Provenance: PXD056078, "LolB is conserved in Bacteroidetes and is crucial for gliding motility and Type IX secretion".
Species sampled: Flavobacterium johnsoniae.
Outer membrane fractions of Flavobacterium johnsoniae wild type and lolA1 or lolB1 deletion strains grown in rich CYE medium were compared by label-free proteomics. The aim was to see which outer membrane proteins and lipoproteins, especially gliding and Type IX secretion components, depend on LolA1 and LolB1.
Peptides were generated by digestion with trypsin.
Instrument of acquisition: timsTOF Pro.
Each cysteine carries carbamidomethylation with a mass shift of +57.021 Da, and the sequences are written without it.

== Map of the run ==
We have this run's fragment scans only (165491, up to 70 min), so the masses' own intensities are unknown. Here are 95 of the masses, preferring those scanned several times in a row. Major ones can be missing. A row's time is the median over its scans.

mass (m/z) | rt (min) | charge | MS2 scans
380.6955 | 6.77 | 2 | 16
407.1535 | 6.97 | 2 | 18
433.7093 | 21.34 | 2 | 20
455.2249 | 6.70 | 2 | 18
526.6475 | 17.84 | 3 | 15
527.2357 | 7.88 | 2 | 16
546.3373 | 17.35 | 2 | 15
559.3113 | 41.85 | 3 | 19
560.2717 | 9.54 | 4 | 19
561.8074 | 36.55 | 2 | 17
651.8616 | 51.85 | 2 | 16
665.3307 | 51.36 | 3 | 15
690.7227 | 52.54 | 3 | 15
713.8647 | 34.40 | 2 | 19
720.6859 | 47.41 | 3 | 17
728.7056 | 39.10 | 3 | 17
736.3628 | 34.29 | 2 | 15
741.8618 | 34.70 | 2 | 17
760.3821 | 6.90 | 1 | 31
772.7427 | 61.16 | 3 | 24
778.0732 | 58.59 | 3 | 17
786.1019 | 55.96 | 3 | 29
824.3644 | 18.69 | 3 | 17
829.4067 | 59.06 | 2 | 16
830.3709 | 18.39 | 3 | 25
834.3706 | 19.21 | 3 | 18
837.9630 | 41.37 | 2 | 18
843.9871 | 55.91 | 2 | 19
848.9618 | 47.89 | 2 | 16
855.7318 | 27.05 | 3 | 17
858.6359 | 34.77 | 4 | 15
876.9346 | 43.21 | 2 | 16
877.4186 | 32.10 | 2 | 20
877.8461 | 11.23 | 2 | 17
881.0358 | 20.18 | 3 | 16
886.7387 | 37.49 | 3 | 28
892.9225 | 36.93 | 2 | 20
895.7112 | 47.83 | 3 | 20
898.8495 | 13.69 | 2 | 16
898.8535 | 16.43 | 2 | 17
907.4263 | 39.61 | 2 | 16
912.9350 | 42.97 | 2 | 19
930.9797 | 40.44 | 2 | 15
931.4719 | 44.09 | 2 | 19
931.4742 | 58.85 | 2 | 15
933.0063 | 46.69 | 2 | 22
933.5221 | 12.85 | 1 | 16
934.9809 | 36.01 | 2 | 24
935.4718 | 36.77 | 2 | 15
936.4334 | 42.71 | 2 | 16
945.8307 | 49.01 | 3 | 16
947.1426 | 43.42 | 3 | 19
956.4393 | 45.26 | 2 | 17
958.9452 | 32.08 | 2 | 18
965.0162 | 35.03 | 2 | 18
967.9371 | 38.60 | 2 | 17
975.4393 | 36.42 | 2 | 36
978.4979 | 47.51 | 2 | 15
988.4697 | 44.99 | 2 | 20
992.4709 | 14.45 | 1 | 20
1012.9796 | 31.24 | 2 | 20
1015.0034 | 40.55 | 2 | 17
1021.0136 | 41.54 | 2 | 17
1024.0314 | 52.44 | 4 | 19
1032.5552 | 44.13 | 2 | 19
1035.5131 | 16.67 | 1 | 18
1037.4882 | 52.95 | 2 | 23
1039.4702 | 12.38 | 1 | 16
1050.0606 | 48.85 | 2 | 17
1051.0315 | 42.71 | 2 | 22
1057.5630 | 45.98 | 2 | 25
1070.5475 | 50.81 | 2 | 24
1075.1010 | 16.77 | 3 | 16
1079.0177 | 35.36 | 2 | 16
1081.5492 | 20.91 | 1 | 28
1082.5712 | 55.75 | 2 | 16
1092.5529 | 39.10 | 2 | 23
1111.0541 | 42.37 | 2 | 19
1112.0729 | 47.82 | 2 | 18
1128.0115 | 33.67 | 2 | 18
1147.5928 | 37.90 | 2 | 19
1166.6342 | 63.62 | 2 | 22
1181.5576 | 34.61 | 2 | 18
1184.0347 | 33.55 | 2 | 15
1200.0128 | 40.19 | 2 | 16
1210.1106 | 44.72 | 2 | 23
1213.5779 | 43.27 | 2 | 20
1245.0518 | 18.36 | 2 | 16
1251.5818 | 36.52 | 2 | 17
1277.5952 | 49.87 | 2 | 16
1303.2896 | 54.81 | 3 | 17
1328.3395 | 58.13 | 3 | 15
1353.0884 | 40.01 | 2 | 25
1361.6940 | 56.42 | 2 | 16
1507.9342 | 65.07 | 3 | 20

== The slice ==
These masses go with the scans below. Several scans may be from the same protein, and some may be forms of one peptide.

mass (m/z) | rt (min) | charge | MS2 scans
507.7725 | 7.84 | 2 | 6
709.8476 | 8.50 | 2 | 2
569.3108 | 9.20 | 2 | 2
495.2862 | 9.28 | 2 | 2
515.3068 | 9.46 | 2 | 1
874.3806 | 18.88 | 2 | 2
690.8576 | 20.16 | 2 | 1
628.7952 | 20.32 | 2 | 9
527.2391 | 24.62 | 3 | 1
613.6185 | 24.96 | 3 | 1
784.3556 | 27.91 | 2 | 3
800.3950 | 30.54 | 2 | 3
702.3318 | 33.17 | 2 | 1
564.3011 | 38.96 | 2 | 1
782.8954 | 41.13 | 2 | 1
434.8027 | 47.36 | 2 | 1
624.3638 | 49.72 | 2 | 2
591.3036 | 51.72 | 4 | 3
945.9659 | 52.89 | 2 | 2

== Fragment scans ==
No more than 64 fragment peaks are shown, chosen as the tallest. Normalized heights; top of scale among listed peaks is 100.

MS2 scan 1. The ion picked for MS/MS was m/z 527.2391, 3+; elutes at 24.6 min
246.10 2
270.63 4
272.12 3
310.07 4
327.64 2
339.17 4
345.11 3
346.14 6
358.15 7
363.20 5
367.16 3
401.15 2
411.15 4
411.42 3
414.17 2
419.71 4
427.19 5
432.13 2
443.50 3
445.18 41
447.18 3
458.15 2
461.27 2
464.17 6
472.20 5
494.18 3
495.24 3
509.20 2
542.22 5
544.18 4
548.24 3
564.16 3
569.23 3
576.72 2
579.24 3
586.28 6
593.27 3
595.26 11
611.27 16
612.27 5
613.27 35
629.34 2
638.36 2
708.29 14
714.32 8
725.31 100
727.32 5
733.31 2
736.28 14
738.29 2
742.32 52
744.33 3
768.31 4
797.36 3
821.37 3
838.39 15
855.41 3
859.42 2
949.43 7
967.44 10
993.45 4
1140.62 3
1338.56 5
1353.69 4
Labelled peaks: 611.27 [y5]; 725.31 [y6 +N]; 838.39 [y7 +I]; 967.44 [y8 +E]; 358.15 [b3 +GHY]; 445.18 [b4 +S]; 613.27 [b6 +PA]; 742.32 [b7 +E]; 855.41 [b8 +I]; 363.20 [y3-H2O]; 593.27 [y5-H2O]; 708.29 [y6-NH3]; 821.37 [y7-NH3]; 949.43 [y8-H2O]; 595.26 [b6-H2O]; 714.32 [a7]; 472.20 [internal-EIND]
Match: GHYSPAEINDDFSK [good]

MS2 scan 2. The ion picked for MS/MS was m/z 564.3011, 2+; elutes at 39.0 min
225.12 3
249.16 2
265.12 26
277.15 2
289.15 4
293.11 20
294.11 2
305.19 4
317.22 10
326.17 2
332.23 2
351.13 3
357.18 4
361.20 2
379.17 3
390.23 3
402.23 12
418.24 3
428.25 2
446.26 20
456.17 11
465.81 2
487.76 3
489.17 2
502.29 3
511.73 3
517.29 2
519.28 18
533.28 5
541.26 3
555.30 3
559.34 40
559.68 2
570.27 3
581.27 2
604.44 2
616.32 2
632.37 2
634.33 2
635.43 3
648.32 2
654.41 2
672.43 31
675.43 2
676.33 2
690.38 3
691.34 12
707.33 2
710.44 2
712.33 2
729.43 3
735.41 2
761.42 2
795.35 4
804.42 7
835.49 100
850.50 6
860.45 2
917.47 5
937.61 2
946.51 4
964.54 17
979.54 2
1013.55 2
Labelled peaks: 317.22 [y3 +LGK]; 446.26 [y4 +E]; 559.34 [y5 +I]; 672.43 [y6 +I]; 835.49 [y7 +Y]; 418.24 [y7^2+]; 964.54 [y8 +E]; 293.11 [b2 +YE]; 456.17 [b3 +Y]; 428.25 [y4-H2O]; 654.41 [y6-H2O]; 946.51 [y8-H2O]; 265.12 [a2]; 555.30 [precursor-H2O^2+]; 249.16 [internal-YI-CO]; 277.15 [internal-YI]
Match: YEYIIELGK [firm]

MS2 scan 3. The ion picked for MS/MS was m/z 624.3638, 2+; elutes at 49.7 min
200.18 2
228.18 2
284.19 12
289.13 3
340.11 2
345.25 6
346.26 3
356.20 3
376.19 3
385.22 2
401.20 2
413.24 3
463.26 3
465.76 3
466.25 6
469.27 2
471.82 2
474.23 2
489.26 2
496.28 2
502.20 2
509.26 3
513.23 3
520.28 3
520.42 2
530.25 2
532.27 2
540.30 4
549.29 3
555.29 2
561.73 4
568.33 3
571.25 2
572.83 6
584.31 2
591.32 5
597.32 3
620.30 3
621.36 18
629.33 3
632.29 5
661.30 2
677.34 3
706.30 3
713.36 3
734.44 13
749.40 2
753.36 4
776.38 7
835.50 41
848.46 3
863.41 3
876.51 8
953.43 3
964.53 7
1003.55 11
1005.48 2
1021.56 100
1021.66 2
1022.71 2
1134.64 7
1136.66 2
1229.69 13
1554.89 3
Labelled peaks: 345.25 [y3 +VVK]; 621.36 [y5 +FE]; 734.44 [y6 +L]; 835.50 [y7 +T]; 964.53 [y8 +E]; 1021.56 [y9 +G]; 1134.64 [y10 +L]; 284.19 [b3 +LLG]; 413.24 [b4 +E]; 1003.55 [y9-H2O]; 496.28 [b5-H2O]; 401.20 [internal-LGET]
Match: LLGETLFEVVK [firm]

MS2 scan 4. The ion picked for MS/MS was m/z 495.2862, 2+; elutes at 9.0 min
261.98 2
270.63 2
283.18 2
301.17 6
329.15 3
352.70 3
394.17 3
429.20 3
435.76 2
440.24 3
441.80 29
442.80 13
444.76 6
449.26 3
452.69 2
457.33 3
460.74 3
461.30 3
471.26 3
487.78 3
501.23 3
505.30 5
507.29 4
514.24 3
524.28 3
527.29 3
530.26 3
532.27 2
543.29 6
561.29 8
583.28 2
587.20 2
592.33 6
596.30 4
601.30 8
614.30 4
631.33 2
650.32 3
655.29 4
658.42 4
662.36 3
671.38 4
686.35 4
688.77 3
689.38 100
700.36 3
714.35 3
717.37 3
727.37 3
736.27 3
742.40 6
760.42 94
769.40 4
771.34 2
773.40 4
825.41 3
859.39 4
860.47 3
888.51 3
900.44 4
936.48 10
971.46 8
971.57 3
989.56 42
Labelled peaks: 505.30 [y5]; 592.33 [y6 +S]; 689.38 [y7 +P]; 760.42 [y8 +A]; 888.51 [y9 +K]; 444.76 [y9^2+]; 742.40 [y8-H2O]; 435.76 [y9-H2O^2+]; 283.18 [b3-H2O]; 989.56 [precursor]
Match: TKAPSSGTLK [firm]

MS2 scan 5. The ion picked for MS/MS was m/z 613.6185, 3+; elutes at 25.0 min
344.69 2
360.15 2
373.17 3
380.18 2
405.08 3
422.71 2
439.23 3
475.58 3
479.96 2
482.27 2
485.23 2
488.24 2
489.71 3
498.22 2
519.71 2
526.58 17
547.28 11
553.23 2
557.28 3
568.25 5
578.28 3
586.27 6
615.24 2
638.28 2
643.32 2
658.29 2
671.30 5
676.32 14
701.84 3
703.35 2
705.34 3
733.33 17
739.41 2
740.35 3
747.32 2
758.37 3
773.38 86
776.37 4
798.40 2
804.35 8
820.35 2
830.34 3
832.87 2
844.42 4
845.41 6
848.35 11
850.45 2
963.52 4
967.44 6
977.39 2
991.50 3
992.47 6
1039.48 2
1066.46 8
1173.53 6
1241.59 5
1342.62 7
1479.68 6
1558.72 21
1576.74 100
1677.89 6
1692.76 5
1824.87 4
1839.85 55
Labelled peaks: 547.28 [y4]; 676.32 [y5 +E]; 773.38 [y6 +P]; 844.42 [y7 +A]; 422.71 [y7^2+]; 991.50 [y8 +F]; 1241.59 [y10 +SY]; 1342.62 [y11 +T]; 1479.68 [y12 +H]; 740.35 [y12^2+]; 1576.74 [y13 +P]; 848.35 [b7]; 498.22 [b8^2+ +F]; 1066.46 [b9 +A]; 832.87 [b14^2+]; 1558.72 [y13-H2O]; 830.34 [b7-H2O]; 373.17 [internal-EKD]; 586.27 [internal-PHTSY]; 733.33 [internal-PHTSYF]
Match: FDPHTSYFAPEEKDR [firm]

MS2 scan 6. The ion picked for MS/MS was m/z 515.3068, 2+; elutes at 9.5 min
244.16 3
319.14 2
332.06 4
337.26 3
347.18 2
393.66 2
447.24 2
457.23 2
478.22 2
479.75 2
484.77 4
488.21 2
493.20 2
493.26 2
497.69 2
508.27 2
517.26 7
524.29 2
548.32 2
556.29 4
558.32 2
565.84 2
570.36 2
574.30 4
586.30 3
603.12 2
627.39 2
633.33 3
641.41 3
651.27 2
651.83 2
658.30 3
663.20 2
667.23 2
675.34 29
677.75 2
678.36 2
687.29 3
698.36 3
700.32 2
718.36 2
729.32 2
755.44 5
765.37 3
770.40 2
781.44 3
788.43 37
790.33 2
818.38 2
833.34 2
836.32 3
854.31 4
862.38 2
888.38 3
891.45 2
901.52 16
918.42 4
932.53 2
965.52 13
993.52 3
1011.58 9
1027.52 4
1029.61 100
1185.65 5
Labelled peaks: 574.30 [y6]; 675.34 [y7 +T]; 788.43 [y8 +I]; 901.52 [y9 +L]; 570.36 [b5]; 641.41 [b6 +A]; 755.44 [b8 +GG]; 337.26 [b3-H2O]; 1029.61 [precursor]
Match: KLITNAGGQK [firm]

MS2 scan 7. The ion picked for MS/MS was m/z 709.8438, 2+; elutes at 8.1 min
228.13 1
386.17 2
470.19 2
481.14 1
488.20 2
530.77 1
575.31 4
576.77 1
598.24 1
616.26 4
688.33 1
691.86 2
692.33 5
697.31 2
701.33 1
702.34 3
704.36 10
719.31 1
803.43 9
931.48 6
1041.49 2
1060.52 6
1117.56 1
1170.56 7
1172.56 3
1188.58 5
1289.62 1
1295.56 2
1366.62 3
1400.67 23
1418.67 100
Labelled peaks: 575.31 [y5]; 704.36 [y6 +E]; 803.43 [y7 +V]; 931.48 [y8 +Q]; 1060.52 [y9 +E]; 530.77 [y9^2+]; 1188.58 [y10 +Q]; 1289.62 [y11 +T]; 488.20 [b4]; 616.26 [b5 +Q]; 1170.56 [y10-H2O]; 470.19 [b4-H2O]; 598.24 [b5-H2O]; 697.31 [b6-H2O]; 701.33 [precursor-NH3^2+]; 1418.67 [precursor]; 386.17 [internal-QEQ]
Match: ETQEQVENEGKK [firm]

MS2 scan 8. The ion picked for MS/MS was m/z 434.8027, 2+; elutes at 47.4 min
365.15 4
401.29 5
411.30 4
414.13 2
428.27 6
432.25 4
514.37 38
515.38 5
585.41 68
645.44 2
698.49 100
Labelled peaks: 401.29 [y3 +LIR]; 514.37 [y4 +I]; 585.41 [y5 +A]; 698.49 [y6 +I]; 411.30 [internal-IIAI]
Match: GIIAILIR [firm]

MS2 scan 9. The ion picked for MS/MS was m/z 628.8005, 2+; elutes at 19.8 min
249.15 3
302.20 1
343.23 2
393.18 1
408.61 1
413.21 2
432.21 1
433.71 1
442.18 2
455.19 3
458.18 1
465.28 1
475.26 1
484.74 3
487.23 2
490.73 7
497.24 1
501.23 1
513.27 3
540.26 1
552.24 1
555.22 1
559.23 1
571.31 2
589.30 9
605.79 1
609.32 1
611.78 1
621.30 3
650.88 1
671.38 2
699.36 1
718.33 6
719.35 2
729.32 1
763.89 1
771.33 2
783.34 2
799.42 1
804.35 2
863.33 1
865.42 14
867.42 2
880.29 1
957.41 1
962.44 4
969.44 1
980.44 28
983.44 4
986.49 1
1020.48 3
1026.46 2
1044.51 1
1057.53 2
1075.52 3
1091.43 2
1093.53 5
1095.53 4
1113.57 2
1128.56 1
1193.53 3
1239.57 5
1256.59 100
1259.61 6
Labelled peaks: 475.26 [y4]; 589.30 [y5 +N]; 865.42 [y7 +FE]; 980.44 [y8 +D]; 490.73 [y8^2+]; 1093.53 [y9 +I]; 962.44 [y8-H2O]; 1075.52 [y9-H2O]; 1256.59 [precursor]
Match: YIDFENKDGR [firm]

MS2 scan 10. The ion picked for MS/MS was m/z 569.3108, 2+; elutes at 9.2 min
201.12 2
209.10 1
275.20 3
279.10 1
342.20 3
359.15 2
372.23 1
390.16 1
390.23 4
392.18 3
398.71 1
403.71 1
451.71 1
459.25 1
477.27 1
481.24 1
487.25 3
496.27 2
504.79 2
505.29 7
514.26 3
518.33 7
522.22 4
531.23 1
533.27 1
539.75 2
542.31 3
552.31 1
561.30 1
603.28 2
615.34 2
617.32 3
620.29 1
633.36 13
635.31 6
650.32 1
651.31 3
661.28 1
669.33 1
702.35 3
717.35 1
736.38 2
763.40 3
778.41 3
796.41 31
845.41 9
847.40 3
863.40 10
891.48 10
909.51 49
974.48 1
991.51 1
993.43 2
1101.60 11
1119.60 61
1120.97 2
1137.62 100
Labelled peaks: 390.23 [y3 +DKK]; 518.33 [y4 +K]; 633.36 [y5 +D]; 796.41 [y6 +Y]; 398.71 [y6^2+]; 909.51 [y7 +L]; 504.79 [y8^2+ +V]; 342.20 [b3 +EVL]; 620.29 [b5 +YD]; 991.51 [b8 +KDK]; 372.23 [y3-H2O]; 615.34 [y5-H2O]; 778.41 [y6-H2O]; 496.27 [y8-NH3^2+]; 487.25 [b4-H2O]; 845.41 [b7-H2O]; 974.48 [b8-NH3]; 201.12 [a2]; 1137.62 [precursor]; 392.18 [internal-LYD]; 522.22 [internal-YDKD]
Match: EVLYDKDKK [firm]

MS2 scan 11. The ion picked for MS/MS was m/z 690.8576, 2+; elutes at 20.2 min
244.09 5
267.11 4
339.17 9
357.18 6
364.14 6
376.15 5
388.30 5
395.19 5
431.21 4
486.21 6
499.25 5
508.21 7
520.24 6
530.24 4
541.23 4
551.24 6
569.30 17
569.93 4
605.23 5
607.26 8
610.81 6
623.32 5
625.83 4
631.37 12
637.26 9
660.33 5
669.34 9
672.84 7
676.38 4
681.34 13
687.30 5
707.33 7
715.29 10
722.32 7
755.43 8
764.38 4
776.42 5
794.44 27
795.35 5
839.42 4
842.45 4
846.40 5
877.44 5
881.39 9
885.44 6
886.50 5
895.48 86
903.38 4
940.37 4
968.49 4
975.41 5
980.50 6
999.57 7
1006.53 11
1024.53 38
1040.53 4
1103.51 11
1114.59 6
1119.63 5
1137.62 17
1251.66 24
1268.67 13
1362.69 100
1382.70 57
Labelled peaks: 388.30 [y3 +LKK]; 631.37 [y5 +NE]; 794.44 [y6 +Y]; 895.48 [y7 +T]; 1024.53 [y8 +E]; 1137.62 [y9 +L]; 569.30 [y9^2+]; 1251.66 [y10 +N]; 244.09 [b2 +EN]; 357.18 [b3 +L]; 486.21 [b4 +E]; 776.42 [y6-H2O]; 1006.53 [y8-H2O]; 339.17 [b3-H2O]; 975.41 [b8-H2O]; 520.24 [internal-YNEL]
Match: ENLETYNELKK [firm]

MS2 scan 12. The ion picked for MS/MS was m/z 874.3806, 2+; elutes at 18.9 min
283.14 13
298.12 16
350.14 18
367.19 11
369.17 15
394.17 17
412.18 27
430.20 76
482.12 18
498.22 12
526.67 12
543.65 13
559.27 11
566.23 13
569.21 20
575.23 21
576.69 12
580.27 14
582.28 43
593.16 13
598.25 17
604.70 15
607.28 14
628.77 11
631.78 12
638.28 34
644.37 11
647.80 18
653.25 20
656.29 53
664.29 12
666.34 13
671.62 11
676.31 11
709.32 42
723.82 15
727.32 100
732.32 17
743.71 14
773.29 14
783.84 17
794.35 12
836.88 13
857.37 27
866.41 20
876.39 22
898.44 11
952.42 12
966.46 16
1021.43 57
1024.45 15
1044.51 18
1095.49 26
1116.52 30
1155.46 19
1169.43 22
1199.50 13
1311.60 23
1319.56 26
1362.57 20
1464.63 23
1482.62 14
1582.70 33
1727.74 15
Labelled peaks: no assignments
Match: none found

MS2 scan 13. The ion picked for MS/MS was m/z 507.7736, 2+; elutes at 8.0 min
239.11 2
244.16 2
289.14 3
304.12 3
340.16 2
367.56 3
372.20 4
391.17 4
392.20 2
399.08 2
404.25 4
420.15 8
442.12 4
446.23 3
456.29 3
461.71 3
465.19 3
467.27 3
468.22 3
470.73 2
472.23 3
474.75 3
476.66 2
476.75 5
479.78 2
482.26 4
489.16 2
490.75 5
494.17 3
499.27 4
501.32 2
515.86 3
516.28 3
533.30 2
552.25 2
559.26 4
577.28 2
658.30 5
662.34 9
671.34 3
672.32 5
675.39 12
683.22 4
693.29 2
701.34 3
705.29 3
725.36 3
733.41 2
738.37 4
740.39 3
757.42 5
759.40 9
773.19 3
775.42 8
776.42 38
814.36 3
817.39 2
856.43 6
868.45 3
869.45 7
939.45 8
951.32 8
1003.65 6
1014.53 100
Labelled peaks: 404.25 [y3 +EKK]; 533.30 [y4 +E]; 662.34 [y5 +E]; 775.42 [y6 +I]; 482.26 [b4]; 868.45 [b7 +EEK]; 757.42 [y6-H2O]; 499.27 [precursor-NH3^2+]
Match: (pyro)-QKIEEEKK [fair]

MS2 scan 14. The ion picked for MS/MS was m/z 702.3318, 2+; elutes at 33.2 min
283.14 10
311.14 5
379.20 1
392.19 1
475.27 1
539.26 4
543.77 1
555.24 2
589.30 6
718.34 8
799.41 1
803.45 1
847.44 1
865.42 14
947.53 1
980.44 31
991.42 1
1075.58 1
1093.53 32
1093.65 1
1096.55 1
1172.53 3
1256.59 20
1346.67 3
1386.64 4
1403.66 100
Compared with scan 9, this peptide measures about 147.06 Da heavier. Recurring here: that scan's y4, y5, y7, y8 and y9.
Labelled peaks: 475.27 [y4]; 589.30 [y5 +N]; 718.34 [y6 +E]; 865.42 [y7 +F]; 980.44 [y8 +D]; 1093.53 [y9 +I]; 1256.59 [y10 +Y]; 311.14 [b2 +FY]; 539.26 [b4 +ID]; 1172.53 [b9]; 283.14 [a2]; 1403.66 [precursor]
Match: FYIDFENKDGR [firm]

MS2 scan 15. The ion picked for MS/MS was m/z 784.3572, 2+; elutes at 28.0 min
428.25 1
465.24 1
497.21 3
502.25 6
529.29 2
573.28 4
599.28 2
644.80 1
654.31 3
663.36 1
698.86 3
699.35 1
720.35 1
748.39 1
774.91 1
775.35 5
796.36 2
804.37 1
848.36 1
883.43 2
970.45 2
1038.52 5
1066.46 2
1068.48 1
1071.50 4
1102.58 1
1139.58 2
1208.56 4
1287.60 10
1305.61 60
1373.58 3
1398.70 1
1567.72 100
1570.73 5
Relative to scan 5, the neutral mass is about 271.13 Da lighter. Recurring here: that scan's b7 and b9. Moved by the same mass: that scan's y6 to 502.25 (y4 here), y7 to 573.28 (y5 here), y10 to 970.45 (y8 here), y11 to 1071.50 (y9 here), y12 to 1208.56 (y10 here).
Labelled peaks: 502.25 [y4]; 573.28 [y5 +A]; 720.35 [y6 +F]; 883.43 [y7 +Y]; 970.45 [y8 +S]; 1071.50 [y9 +T]; 1208.56 [y10 +H]; 1305.61 [y11 +P]; 497.21 [b4]; 848.36 [b7 +TSY]; 1066.46 [b9 +FA]; 1287.60 [y11-H2O]; 644.80 [y11-NH3^2+]; 775.35 [precursor-H2O^2+]; 1567.72 [precursor]
Match: FDPHTSYFAPEEK [firm]

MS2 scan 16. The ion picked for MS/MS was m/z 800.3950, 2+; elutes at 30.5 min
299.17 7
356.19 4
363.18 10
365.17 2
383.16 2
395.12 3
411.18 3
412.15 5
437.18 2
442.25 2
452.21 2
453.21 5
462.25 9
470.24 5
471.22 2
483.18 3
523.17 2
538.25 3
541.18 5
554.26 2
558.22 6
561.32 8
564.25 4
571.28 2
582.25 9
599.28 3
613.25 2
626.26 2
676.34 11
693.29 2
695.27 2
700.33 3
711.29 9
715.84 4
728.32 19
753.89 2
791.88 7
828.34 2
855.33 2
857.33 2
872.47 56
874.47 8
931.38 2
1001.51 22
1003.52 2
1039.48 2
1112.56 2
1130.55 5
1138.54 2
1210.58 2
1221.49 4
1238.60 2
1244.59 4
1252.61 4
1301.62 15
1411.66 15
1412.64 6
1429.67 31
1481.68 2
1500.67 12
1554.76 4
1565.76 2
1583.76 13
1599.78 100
Labelled peaks: 363.18 [y3 +GMR]; 462.25 [y4 +V]; 561.32 [y5 +V]; 676.34 [y6 +D]; 872.47 [y8 +PV]; 1001.51 [y9 +E]; 1130.55 [y10 +E]; 1244.59 [y11 +N]; 1301.62 [y12 +G]; 1429.67 [y13 +Q]; 299.17 [b3 +VAQ]; 356.19 [b4 +G]; 470.24 [b5 +N]; 599.28 [b6 +E]; 728.32 [b7 +E]; 1039.48 [b10 +PVD]; 1138.54 [b11 +V]; 1411.66 [y13-H2O]; 1412.64 [y13-NH3]; 453.21 [b5-NH3]; 582.25 [b6-NH3]; 711.29 [b7-NH3]; 571.28 [a6]; 700.33 [a7]; 791.88 [precursor-NH3^2+]; 1599.78 [precursor]
Match: VAQGNEEPVDVVGMR [firm]

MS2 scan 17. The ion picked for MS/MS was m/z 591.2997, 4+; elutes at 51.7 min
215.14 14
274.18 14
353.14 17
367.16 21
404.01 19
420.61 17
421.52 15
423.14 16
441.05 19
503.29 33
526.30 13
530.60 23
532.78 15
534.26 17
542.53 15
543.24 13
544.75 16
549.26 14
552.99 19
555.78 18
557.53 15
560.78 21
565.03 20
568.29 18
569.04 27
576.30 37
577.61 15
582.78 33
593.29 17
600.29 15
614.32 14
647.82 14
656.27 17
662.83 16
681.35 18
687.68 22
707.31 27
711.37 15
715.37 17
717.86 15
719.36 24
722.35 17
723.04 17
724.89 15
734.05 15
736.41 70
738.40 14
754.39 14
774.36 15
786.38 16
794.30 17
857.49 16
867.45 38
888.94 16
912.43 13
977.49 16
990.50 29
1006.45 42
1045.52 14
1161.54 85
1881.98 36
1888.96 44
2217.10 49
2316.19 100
Labelled peaks: no assignments
Match: not identified

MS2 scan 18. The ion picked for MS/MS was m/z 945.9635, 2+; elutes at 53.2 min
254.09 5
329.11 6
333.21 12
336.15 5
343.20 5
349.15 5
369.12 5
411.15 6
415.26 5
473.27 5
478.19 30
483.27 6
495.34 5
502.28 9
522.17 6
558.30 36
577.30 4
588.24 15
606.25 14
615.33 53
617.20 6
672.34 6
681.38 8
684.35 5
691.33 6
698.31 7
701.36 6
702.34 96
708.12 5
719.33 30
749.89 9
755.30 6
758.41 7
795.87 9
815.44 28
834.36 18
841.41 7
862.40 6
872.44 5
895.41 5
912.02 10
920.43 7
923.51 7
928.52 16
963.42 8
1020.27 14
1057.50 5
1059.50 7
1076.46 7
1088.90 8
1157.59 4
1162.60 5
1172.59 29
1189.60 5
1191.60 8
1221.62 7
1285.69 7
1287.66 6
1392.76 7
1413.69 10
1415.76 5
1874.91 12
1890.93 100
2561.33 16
Labelled peaks: 558.30 [y5]; 615.33 [y6 +G]; 815.44 [y8 +IS]; 928.52 [y9 +L]; 1172.59 [y11 +DE]; 1285.69 [y12 +I]; 478.19 [b4]; 606.25 [b5 +Q]; 719.33 [b6 +I]; 834.36 [b7 +D]; 483.27 [y4-H2O]; 684.35 [y7-H2O]; 588.24 [b5-H2O]; 349.15 [a3]; 1890.93 [precursor]
Match: NDFTQIDELISGGPAWK [firm]

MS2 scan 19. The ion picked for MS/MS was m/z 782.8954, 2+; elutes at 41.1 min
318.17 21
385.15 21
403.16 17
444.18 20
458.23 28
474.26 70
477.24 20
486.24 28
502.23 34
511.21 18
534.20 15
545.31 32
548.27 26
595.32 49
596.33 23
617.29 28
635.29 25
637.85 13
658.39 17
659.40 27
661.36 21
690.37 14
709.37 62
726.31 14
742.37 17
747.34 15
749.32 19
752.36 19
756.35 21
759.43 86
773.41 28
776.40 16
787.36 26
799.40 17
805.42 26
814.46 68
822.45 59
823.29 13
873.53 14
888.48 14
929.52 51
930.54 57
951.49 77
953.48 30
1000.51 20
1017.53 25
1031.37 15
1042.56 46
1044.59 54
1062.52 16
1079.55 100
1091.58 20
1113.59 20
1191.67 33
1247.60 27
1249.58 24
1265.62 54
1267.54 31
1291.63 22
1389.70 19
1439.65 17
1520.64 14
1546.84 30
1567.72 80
Labelled peaks: 595.32 [y5]; 709.37 [y6 +N]; 822.45 [y7 +L]; 951.49 [y8 +E]; 1079.55 [y9 +Q]; 1265.62 [y10 +W]; 486.24 [b4]; 805.42 [y7-NH3]; 1062.52 [y9-NH3]; 1247.60 [y10-H2O]; 726.31 [b6-NH3]; 444.18 [internal-WQE]
Match: GEIWQELNGTYVR [firm]

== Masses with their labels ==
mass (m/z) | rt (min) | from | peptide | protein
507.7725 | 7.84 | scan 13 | (pyro)-QKIEEEKK (uncertain) | Carboxyl-terminal processing protease (A0A1M5GQG6), if the peptide is right
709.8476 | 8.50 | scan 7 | ETQEQVENEGKK | Carboxyl-terminal processing protease (A0A1M5GQG6)
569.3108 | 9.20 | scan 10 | EVLYDKDKK | Carboxyl-terminal processing protease (A0A1M5GQG6)
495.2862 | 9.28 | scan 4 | TKAPSSGTLK | DUF4393 domain-containing protein (A5FBW8)
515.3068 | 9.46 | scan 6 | KLITNAGGQK | DUF4393 domain-containing protein (A5FBW8)
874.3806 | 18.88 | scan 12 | unknown | -
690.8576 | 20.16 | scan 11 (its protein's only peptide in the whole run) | ENLETYNELKK | Homoserine acetyltransferase (A0A1J7BW49) (rests on one peptide)
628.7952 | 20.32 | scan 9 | YIDFENKDGR | Carboxyl-terminal processing protease (A0A1M5GQG6)
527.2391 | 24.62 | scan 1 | GHYSPAEINDDFSK | Carboxyl-terminal processing protease (A0A1M5GQG6)
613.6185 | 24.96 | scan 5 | FDPHTSYFAPEEKDR | Carboxyl-terminal processing protease (A0A1M5GQG6)
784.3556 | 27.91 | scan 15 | FDPHTSYFAPEEK | Carboxyl-terminal processing protease (A0A1M5GQG6)
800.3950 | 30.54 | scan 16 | VAQGNEEPVDVVGMR | Carboxyl-terminal processing protease (A0A1M5GQG6)
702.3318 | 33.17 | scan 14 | FYIDFENKDGR | Carboxyl-terminal processing protease (A0A1M5GQG6)
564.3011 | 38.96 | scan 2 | YEYIIELGK | Cysteine desulfuration protein SufE (A0A1M5H9Z7)
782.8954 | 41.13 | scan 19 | GEIWQELNGTYVR | DUF4393 domain-containing protein (A5FBW8)
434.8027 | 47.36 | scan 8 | GIIAILIR | Cysteine desulfuration protein SufE (A0A1M5H9Z7)
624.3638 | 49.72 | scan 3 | LLGETLFEVVK | DUF4393 domain-containing protein (A5FBW8)
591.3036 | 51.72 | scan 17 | unknown | -
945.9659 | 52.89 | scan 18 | NDFTQIDELISGGPAWK | Carboxyl-terminal processing protease (A0A1M5GQG6)

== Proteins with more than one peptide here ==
- Scans 1, 5, 7, 9, 10, 14, 15, 16 and 18: 9 peptides of Carboxyl-terminal processing protease (SAMN05444388_101511, A0A1M5GQG6). These scans cover residues 57-70, 244-258, 278-294, 307-321, 385-395, 455-463 and 638-649 of its 727 residues. Scan 13 may belong here too.
- Scans 2 and 8: 2 peptides of Cysteine desulfuration protein SufE (SAMN05444388_101766, A0A1M5H9Z7). These scans cover residues 24-32 and 79-86 of its 141 residues.
- Scans 3, 4, 6 and 19: 4 peptides of DUF4393 domain-containing protein (Fjoh_4287, A5FBW8). These scans cover residues 81-91, 134-143, 180-192 and 232-241 of its 272 residues.